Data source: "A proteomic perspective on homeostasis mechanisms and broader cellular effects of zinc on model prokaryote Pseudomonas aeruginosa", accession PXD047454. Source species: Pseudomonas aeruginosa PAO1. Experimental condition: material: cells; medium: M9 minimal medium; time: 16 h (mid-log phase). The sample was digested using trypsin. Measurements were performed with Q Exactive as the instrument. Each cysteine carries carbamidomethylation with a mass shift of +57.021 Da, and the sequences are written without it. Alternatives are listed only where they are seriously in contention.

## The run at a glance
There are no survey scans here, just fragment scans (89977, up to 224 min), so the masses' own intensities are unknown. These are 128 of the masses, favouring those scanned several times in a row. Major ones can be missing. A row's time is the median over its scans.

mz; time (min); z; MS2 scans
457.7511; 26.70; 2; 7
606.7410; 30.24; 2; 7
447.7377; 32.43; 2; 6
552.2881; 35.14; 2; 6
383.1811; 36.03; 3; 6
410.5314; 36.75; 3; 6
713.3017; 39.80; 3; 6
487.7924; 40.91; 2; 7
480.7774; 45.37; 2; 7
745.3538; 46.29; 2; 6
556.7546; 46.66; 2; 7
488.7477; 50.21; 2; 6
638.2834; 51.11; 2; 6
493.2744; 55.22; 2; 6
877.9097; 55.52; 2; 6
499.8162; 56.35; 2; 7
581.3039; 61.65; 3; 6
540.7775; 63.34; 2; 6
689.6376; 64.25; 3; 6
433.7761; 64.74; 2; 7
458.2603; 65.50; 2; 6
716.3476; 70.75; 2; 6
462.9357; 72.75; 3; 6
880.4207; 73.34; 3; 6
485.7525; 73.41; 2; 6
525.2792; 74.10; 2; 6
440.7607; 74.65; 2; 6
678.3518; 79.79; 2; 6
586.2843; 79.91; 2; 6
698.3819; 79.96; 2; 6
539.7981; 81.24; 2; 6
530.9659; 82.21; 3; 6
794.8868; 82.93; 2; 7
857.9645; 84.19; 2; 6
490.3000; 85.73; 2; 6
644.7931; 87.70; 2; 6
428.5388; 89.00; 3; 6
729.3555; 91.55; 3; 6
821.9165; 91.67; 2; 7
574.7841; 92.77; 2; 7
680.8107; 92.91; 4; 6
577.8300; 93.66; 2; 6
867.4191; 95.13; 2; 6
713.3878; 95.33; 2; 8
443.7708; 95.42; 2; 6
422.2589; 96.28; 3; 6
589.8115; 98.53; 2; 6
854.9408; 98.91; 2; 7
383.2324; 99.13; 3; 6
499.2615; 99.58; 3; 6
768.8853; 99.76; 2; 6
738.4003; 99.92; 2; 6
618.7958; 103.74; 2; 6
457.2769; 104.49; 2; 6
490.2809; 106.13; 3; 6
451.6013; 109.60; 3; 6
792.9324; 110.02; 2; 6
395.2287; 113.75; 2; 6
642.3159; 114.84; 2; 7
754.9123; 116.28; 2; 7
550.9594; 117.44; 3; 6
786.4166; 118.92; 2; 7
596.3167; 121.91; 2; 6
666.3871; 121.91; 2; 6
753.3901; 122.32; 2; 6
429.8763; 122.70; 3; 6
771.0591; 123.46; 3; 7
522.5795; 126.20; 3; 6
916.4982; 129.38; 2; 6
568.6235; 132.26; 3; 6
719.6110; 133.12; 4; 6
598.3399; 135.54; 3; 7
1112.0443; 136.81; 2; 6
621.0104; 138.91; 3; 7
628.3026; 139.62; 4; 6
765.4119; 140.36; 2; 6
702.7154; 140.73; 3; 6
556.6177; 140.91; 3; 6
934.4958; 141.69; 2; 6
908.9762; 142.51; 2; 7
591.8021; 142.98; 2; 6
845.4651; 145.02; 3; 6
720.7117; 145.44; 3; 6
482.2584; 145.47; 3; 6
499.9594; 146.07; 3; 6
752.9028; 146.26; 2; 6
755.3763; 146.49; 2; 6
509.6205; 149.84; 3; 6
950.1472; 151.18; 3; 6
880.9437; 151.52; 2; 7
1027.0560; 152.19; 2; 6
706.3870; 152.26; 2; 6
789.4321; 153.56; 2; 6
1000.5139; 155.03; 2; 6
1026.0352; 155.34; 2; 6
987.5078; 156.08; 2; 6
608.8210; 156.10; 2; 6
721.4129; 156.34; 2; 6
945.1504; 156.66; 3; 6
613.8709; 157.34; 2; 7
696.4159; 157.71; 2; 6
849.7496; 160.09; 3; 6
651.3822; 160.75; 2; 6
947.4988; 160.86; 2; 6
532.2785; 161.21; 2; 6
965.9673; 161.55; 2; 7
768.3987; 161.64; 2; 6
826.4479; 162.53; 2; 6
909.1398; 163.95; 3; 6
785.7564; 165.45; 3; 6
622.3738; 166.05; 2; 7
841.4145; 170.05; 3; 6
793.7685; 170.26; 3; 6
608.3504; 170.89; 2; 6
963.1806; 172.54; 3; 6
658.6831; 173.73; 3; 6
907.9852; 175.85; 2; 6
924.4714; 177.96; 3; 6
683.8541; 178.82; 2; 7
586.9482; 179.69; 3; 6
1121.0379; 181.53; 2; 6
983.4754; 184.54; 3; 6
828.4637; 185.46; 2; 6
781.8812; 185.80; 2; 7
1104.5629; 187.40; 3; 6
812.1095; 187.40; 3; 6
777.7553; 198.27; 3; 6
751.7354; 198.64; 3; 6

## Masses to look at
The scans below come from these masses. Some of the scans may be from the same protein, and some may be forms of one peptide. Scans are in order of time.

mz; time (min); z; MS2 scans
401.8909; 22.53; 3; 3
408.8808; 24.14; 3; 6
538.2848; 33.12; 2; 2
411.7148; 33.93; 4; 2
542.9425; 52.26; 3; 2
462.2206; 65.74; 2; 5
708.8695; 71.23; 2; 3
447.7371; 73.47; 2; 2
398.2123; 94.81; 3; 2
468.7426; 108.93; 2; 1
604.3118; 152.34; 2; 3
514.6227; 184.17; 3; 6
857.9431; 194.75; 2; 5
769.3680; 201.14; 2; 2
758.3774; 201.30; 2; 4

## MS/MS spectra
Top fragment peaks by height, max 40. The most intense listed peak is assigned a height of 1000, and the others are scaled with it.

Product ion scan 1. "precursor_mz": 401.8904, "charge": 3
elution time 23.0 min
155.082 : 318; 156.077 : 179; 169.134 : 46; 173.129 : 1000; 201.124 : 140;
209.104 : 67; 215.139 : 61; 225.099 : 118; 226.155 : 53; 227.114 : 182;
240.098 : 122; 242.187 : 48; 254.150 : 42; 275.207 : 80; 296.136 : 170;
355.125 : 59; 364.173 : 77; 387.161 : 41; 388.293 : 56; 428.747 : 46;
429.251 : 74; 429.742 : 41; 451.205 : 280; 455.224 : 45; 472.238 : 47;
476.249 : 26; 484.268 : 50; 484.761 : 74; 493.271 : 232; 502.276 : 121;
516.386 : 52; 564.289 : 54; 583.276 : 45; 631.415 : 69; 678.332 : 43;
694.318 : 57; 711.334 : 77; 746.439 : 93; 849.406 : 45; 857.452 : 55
Annotated peaks:
275.21 → y(2)
388.29 → y(3)
516.39 → y(4)
631.42 → y(5)
746.44 → y(6)
502.28 → y(8) 2+
201.12 → b(2)
428.75 → y(7)-H2O 2+
493.27 → y(8)-H2O 2+
173.13 → a(2)
242.19 → int KL
472.24 → int DDKL
Rank 1: SLEQDDKLKK - 99%
Source protein: MvaT (mvaT, Q9HW86)

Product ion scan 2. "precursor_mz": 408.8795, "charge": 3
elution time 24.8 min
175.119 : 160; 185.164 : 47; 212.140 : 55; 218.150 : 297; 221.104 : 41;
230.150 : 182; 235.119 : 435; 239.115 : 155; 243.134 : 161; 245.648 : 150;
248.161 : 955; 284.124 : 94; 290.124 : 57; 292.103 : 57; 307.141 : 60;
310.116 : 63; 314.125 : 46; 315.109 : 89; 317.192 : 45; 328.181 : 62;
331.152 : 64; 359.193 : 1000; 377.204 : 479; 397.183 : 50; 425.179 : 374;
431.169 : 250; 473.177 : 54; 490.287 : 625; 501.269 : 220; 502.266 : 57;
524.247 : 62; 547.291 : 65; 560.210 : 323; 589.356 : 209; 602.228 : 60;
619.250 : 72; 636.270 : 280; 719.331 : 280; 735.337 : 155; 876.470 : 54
Annotated peaks:
248.16 → y(2)
377.20 → y(3)
490.29 → y(4)
245.65 → y(4) 2+
589.36 → y(5)
876.47 → y(8)
636.27 → b(6)
735.34 → b(7)
230.15 → y(2)-H2O
359.19 → y(3)-H2O
331.15 → b(3)-H2O
619.25 → b(6)-NH3
221.10 → int HT-H2O
235.12 → int PH
239.12 → int HT
243.13 → int IE
425.18 → int HTGE
Rank 1: NPHTGEVIETK - 99%
Source protein: MvaT (mvaT, Q9HW86)

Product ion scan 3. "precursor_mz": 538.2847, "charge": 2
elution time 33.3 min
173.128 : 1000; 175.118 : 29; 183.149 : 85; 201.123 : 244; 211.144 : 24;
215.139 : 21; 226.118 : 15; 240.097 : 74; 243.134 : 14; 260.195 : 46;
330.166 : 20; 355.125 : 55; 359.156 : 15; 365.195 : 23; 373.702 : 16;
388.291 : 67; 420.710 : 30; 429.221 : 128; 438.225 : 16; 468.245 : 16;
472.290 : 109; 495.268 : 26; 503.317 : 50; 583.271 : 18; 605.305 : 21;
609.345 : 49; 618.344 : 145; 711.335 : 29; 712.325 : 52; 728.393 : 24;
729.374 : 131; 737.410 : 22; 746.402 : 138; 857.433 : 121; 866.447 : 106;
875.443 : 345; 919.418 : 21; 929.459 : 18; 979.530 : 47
Compared with scan 1, this peptide measures about 128.09 Da lighter. Shared peaks include scan 1's b(2). Moved by the same mass, divided by the ion's charge: scan 1's y(3) to 260.20 (y(2) here), y(4) to 388.29 (y(3) here), y(5) to 503.32 (y(4) here), y(6) to 618.34 (y(5) here), y(8) 2+ to 438.23 (y(7) 2+ here).
Annotated peaks:
260.20 → y(2)
388.29 → y(3)
503.32 → y(4)
618.34 → y(5)
746.40 → y(6)
373.70 → y(6) 2+
875.44 → y(7)
438.23 → y(7) 2+
201.12 → b(2)
330.17 → b(3)
929.46 → b(8)
728.39 → y(6)-H2O
729.37 → y(6)-NH3
365.20 → y(6)-NH3 2+
857.43 → y(7)-H2O
429.22 → y(7)-H2O 2+
173.13 → a(2)
215.14 → int LE-CO
243.13 → int LE
359.16 → int DDK
Rank 1: SLEQDDKLK - 99%
Source protein: MvaT (mvaT, Q9HW86)

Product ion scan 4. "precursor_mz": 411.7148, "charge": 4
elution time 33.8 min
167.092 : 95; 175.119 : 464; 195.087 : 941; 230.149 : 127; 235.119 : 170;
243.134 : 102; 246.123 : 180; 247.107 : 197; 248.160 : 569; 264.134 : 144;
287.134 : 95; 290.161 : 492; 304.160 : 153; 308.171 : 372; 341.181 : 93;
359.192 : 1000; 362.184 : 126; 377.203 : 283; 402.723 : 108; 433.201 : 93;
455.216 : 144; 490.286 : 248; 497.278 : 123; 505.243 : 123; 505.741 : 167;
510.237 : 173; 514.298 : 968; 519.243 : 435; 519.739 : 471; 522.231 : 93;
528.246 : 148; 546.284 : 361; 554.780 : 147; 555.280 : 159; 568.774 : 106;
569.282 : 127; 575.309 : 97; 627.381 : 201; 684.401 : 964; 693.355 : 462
Relative to scan 2, this peptide measures about 419.21 Da heavier. The peaks in common include that scan's y(2), y(3) and y(4).
Annotated peaks:
248.16 → y(2)
377.20 → y(3)
490.29 → y(4)
528.25 → b(9) 2+
230.15 → y(2)-H2O
359.19 → y(3)-H2O
455.22 → b(8)-NH3 2+
519.24 → b(9)-H2O 2+
519.74 → b(9)-NH3 2+
568.77 → b(10)-H2O 2+
264.13 → a(2)
522.23 → int PHTGE
569.28 → b(10)-H2O 2+ M+1
Rank 1: QYKNPHTGEVIETK - 90%
Source protein: MvaT (mvaT, Q9HW86)
Probable co-eluting peptide: HGIPIER (2+, m/z 411.23): y(1) 175.12, b(2) 195.09, y(2) 304.16, b(3) 308.17, y(4) 514.30, y(5) 627.38, y(6) 684.40

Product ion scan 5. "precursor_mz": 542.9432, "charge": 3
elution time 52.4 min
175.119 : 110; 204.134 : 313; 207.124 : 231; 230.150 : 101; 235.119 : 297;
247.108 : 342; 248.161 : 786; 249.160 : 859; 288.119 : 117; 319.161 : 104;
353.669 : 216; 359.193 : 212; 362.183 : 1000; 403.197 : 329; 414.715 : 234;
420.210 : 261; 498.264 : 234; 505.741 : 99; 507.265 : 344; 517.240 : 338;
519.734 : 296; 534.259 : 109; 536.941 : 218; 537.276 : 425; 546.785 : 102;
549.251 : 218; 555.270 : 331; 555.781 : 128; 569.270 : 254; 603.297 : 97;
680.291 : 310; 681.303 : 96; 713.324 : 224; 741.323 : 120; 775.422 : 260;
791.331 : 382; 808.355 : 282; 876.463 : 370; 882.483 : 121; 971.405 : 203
Annotated peaks:
248.16 → y(2)
775.42 → y(7)
876.46 → y(8)
507.27 → y(9) 2+
403.20 → b(3)
517.24 → b(4)
519.73 → b(9) 2+
569.27 → b(10) 2+
230.15 → y(2)-H2O
359.19 → y(3)-H2O
498.26 → y(9)-H2O 2+
546.79 → y(10)-H2O 2+
247.11 → a(2)
536.94 → p-H2O 3+
207.12 → int PH-CO
235.12 → int PH
288.12 → int TGE
Rank 1: (-17.03)-QYKNPHTGEVIETK - 99%
Source protein: MvaT (mvaT, Q9HW86)

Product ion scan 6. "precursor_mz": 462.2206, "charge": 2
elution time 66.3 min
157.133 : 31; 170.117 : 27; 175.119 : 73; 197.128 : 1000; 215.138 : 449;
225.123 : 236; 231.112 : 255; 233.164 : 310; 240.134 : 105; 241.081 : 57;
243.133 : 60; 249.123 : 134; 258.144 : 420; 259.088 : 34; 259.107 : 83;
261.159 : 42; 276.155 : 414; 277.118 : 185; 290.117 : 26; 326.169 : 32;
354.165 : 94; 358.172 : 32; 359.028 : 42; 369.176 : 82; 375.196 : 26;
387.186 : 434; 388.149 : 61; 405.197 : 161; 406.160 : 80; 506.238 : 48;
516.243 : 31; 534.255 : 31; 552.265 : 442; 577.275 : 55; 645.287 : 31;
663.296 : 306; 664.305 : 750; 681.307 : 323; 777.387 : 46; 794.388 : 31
Annotated peaks:
276.16 → y(2)
405.20 → y(3)
552.27 → y(4)
681.31 → y(5)
794.39 → y(6)
243.13 → b(2)
258.14 → y(2)-H2O
387.19 → y(3)-H2O
534.26 → y(4)-H2O
663.30 → y(5)-H2O
225.12 → b(2)-H2O
354.17 → b(3)-H2O
215.14 → a(2)
249.12 → int EF-CO
259.11 → int EF-H2O
277.12 → int EF
388.15 → int EFE-H2O
406.16 → int EFE
Rank 1: ELEFEEK - 98%
Source protein: MvaT (mvaT, Q9HW86)

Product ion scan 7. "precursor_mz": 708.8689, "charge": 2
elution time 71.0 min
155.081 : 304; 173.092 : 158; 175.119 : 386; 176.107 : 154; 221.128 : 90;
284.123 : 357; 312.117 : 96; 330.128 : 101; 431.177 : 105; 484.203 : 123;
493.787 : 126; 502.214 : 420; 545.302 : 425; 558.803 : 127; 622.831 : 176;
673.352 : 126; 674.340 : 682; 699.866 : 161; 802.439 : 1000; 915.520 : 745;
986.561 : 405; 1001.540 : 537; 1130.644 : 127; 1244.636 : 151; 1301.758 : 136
Annotated peaks:
175.12 → y(1)
545.30 → y(4)
674.34 → y(5)
802.44 → y(6)
915.52 → y(7)
986.56 → y(8)
493.79 → y(8) 2+
1244.64 → y(10)
622.83 → y(10) 2+
673.35 → y(11) 2+
173.09 → b(2)
431.18 → b(4)
502.21 → b(5)
155.08 → b(2)-H2O
284.12 → b(3)-H2O
484.20 → b(5)-H2O
699.87 → p-H2O 2+
312.12 → int EEA-H2O
330.13 → int EEA
Rank 1: ATEEAIKELQER - 99%
Source protein: MvaT (mvaT, Q9HW86)

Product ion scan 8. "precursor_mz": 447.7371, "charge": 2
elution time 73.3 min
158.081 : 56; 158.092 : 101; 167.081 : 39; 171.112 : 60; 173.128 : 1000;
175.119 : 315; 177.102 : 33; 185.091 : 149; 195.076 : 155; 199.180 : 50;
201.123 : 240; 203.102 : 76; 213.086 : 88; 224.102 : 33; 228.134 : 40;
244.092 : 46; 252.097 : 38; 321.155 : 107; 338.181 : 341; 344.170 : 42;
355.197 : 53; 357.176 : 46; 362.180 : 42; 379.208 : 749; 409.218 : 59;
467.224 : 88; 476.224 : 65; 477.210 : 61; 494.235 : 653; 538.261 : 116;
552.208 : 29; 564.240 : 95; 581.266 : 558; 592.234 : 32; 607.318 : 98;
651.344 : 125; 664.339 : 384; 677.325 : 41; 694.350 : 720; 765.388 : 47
Annotated peaks:
175.12 → y(1)
338.18 → y(2)
467.22 → y(3)
581.27 → y(4)
694.35 → y(5)
201.12 → b(2)
158.09 → y(1)-NH3
321.16 → y(2)-NH3
564.24 → y(4)-NH3
677.33 → y(5)-NH3
173.13 → a(2)
228.13 → int IN
244.09 → int NE
357.18 → int INE
Rank 1: SLINEYR - 99%
Source protein: MvaT (mvaT, Q9HW86)
Probable co-eluting peptide: ETGLDGFR (2+, m/z 447.72): y(3) 379.21, y(4) 494.24, y(5) 607.32, y(6) 664.34, y(7) 765.39

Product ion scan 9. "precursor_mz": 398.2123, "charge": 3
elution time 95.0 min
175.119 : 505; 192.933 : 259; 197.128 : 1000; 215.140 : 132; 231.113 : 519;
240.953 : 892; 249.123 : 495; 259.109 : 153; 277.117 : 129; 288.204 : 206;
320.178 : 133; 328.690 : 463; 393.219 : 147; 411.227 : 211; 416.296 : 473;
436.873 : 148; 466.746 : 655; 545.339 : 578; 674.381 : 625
Annotated peaks:
175.12 → y(1)
288.20 → y(2)
416.30 → y(3)
545.34 → y(4)
674.38 → y(5)
411.23 → y(6) 2+
328.69 → y(5)-H2O 2+
466.75 → y(7)-H2O 2+
215.14 → a(2)
249.12 → int EF-CO
259.11 → int EF-H2O
277.12 → int EF
Rank 1: ELEFEEKLR - 99%
Source protein: MvaT (mvaT, Q9HW86)

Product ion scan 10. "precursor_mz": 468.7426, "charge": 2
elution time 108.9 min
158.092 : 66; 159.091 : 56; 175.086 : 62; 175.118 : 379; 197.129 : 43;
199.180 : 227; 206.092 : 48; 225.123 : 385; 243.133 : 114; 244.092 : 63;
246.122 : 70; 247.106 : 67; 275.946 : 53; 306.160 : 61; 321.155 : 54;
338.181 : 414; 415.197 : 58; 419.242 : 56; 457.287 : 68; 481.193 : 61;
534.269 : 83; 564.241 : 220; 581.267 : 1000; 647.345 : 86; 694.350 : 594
Compared with scan 8, this peptide measures about 42.01 Da heavier. The peaks in common include that scan's y(1), y(2), y(4) and y(5). Moved by the same mass: that scan's b(2) to 243.13.
Annotated peaks:
175.12 → y(1)
338.18 → y(2)
581.27 → y(4)
694.35 → y(5)
243.13 → b(2)
158.09 → y(1)-NH3
321.16 → y(2)-NH3
564.24 → y(4)-NH3
225.12 → b(2)-H2O
244.09 → int NE
Rank 1: (+42.01)-SLINEYR - 99%
Source protein: MvaT (mvaT, Q9HW86)

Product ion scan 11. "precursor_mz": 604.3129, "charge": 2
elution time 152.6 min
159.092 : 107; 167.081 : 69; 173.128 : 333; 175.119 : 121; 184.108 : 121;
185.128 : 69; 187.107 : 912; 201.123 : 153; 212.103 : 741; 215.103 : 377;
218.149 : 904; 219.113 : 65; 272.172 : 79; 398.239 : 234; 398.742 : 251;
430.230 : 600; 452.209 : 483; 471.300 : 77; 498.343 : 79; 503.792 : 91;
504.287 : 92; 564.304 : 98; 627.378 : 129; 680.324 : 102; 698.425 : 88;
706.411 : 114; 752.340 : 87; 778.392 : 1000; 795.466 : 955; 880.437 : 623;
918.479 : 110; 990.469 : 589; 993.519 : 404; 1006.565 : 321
Annotated peaks:
218.15 → y(2)
430.23 → y(4)
680.32 → y(6)
880.44 → y(8)
993.52 → y(9)
215.10 → b(2)
778.39 → b(7)
990.47 → b(9)
201.12 → y(2)-NH3
187.11 → a(2)
Rank 1: DVISLLDPDAK + a sodium ion in place of a proton (+21.982 Da) (site open) - 90%
Source protein: MvaT (mvaT, Q9HW86)

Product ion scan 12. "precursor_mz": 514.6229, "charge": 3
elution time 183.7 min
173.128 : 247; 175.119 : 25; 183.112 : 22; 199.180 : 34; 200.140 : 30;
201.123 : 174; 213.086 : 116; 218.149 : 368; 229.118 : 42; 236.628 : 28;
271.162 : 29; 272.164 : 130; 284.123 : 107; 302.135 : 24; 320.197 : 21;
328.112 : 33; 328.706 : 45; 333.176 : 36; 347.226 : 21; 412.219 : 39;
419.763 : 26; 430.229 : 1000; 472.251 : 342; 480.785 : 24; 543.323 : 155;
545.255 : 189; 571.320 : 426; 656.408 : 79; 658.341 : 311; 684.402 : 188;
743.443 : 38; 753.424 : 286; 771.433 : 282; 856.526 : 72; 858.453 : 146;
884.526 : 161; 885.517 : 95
Annotated peaks:
218.15 → y(2)
333.18 → y(3)
430.23 → y(4)
545.26 → y(5)
658.34 → y(6)
858.45 → y(8)
201.12 → b(2)
472.25 → b(4)
236.63 → b(4) 2+
571.32 → b(5)
684.40 → b(6)
771.43 → b(7)
884.53 → b(8)
200.14 → y(2)-H2O
412.22 → y(4)-H2O
183.11 → b(2)-H2O
753.42 → b(7)-H2O
173.13 → a(2)
543.32 → a(5)
656.41 → a(6)
743.44 → a(7)
856.53 → a(8)
213.09 → int DP
229.12 → int LD
284.12 → int PDA
328.11 → int DPD
Rank 1: SLRDVISLLDPDAK - 99%
Source protein: MvaT (mvaT, Q9HW86)

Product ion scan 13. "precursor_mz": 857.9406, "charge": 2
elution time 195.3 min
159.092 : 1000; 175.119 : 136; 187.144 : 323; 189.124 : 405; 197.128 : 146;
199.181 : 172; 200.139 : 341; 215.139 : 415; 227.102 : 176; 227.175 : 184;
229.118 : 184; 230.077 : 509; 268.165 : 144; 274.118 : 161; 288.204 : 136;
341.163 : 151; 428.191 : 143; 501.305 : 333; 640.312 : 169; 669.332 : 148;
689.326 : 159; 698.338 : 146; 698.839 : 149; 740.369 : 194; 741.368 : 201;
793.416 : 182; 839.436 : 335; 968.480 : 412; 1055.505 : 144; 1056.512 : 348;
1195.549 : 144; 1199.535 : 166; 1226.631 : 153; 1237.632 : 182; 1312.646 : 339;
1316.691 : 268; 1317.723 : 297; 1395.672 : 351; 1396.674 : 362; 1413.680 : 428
Annotated peaks:
189.12 → y(2)
200.14 → b(2)
669.33 → b(6)
740.37 → b(7)
839.44 → b(8)
968.48 → b(9)
1055.51 → b(10)
1312.65 → b(12)
1413.68 → b(13)
1395.67 → b(13)-H2O
1396.67 → b(13)-NH3
698.34 → b(13)-H2O 2+
698.84 → b(13)-NH3 2+
187.14 → int TL-CO
197.13 → int TL-H2O
199.18 → int LL-CO
215.14 → int TL
227.10 → int PE
227.18 → int LL
229.12 → int VE
274.12 → int SW
341.16 → int WGP
159.09 → Imm-W
Rank 1: AKWGPEAVESWATLLG - 99%
Source protein: MvaT (mvaT, Q9HW86)

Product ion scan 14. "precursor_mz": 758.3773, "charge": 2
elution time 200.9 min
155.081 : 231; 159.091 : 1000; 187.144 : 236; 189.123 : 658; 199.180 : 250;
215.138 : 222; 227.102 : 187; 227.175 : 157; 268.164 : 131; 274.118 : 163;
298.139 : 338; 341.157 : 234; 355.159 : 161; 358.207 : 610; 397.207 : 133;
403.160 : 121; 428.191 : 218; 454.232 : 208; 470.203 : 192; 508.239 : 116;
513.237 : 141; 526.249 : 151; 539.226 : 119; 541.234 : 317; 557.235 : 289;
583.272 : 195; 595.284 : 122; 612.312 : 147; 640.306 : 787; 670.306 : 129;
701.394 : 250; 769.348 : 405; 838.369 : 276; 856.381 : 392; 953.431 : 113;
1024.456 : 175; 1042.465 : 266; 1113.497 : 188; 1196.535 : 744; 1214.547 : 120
Against scan 13, this peptide measures about 199.13 Da lighter. Recurring here: scan 13's y(2). Shifted by that mass: scan 13's b(6) to 470.20 (b(4) here), b(7) to 541.23 (b(5) here), b(8) to 640.31 (b(6) here), b(9) to 769.35 (b(7) here), b(10) to 856.38 (b(8) here).
Annotated peaks:
189.12 → y(2)
341.16 → b(3)
470.20 → b(4)
541.23 → b(5)
640.31 → b(6)
769.35 → b(7)
856.38 → b(8)
1042.47 → b(9)
1113.50 → b(10)
1214.55 → b(11)
838.37 → b(8)-H2O
1024.46 → b(9)-H2O
1196.54 → b(11)-H2O
612.31 → a(6)
155.08 → int GP
187.14 → int TL-CO
199.18 → int LL-CO
215.14 → int TL
227.10 → int PE
227.18 → int LL
274.12 → int SW
298.14 → int PEA
355.16 → int GPEA
397.21 → int PEAV
403.16 → int ESW
526.25 → int PEAVE
159.09 → Imm-W
Rank 1: WGPEAVESWATLLG - 99%
Source protein: MvaT (mvaT, Q9HW86)

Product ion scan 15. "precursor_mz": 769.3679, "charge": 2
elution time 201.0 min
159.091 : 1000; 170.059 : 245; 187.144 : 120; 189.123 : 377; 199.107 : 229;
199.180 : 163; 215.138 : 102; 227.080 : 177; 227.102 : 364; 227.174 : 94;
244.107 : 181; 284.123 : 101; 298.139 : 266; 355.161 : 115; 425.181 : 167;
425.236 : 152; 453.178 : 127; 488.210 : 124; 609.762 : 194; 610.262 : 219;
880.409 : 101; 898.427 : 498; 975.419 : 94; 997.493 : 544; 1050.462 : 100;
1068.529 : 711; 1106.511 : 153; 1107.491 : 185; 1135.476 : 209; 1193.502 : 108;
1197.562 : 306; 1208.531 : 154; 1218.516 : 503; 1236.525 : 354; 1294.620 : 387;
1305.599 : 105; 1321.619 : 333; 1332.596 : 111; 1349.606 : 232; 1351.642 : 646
Against scan 14, the neutral mass is about 21.98 Da heavier. Recurring here: scan 14's y(2). Shifted by that mass: that scan's b(10) to 1135.48, b(11) to 1236.53.
Annotated peaks:
189.12 → y(2)
898.43 → y(8)
997.49 → y(9)
1068.53 → y(10)
1197.56 → y(11)
1294.62 → y(12)
1351.64 → y(13)
244.11 → b(2)
1135.48 → b(10)
1236.53 → b(11)
1349.61 → b(12)
880.41 → y(8)-H2O
1218.52 → b(11)-H2O
1208.53 → a(11)
1321.62 → a(12)
187.14 → int TL-CO
199.11 → int PE-CO
199.18 → int LL-CO
215.14 → int TL
227.10 → int PE
227.17 → int LL
284.12 → int GPE
298.14 → int PEA
355.16 → int GPEA
159.09 → Imm-W
Rank 1: WGPEAVESWATLLG with a sodium ion in place of a proton (+21.982 Da) (unlocalised) - 90%
Source protein: MvaT (mvaT, Q9HW86)

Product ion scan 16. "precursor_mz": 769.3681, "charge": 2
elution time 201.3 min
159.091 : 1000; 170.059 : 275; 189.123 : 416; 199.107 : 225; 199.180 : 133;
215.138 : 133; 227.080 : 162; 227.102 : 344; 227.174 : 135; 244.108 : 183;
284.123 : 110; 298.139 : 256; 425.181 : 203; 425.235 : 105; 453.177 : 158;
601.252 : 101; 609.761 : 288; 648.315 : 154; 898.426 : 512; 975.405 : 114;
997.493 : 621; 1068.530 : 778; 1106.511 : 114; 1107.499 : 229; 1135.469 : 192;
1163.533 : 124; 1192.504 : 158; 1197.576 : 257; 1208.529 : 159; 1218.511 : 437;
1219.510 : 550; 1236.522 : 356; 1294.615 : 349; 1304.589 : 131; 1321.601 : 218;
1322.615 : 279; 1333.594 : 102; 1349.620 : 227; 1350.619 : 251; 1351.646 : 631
The same precursor as scan 15 and at about the same time. Shared peaks include scan 15's b(12), y(2), y(8), y(9), y(10), y(11), y(12) and y(13).
Annotated peaks:
189.12 → y(2)
898.43 → y(8)
997.49 → y(9)
1068.53 → y(10)
1197.58 → y(11)
1294.62 → y(12)
1351.65 → y(13)
244.11 → b(2)
1135.47 → b(10)
1236.52 → b(11)
1349.62 → b(12)
1218.51 → b(11)-H2O
1208.53 → a(11)
199.11 → int PE-CO
199.18 → int LL-CO
215.14 → int TL
227.10 → int PE
227.17 → int LL
284.12 → int GPE
298.14 → int PEA
159.09 → Imm-W
1219.51 → b(11)-H2O M+1
1350.62 → b(12) M+1
Rank 1: WGPEAVESWATLLG + a sodium ion in place of a proton (+21.982 Da) (site open) - 90%
Source protein: MvaT (mvaT, Q9HW86)

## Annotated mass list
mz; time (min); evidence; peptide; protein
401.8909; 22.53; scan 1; SLEQDDKLKK; mvaT
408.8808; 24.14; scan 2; NPHTGEVIETK; mvaT
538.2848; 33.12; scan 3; SLEQDDKLK; mvaT
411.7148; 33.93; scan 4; QYKNPHTGEVIETK; mvaT
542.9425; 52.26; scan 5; (-17.03)-QYKNPHTGEVIETK; mvaT
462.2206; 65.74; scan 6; ELEFEEK; mvaT
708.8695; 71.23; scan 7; ATEEAIKELQER; mvaT
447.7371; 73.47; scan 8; SLINEYR; mvaT
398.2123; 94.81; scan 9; ELEFEEKLR; mvaT
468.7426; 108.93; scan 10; (+42.01)-SLINEYR; mvaT
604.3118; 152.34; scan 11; DVISLLDPDAK plus a sodium ion in place of a proton (+21.982 Da), site not determined; mvaT
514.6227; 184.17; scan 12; SLRDVISLLDPDAK; mvaT
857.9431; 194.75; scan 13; AKWGPEAVESWATLLG; mvaT
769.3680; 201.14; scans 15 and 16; WGPEAVESWATLLG and a sodium ion in place of a proton (+21.982 Da), position not fixed by the fragments; mvaT
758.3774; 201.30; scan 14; WGPEAVESWATLLG; mvaT

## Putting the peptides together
- Scans 1, 2, 3, 4, 5, 6, 7, 8, 9, 10, 11, 12, 13, 14, 15 and 16: 12 peptides of MvaT (mvaT, Q9HW86). These scans cover residues 2-20, 23-41, 50-63, 84-97 and 109-124 of its 124 residues.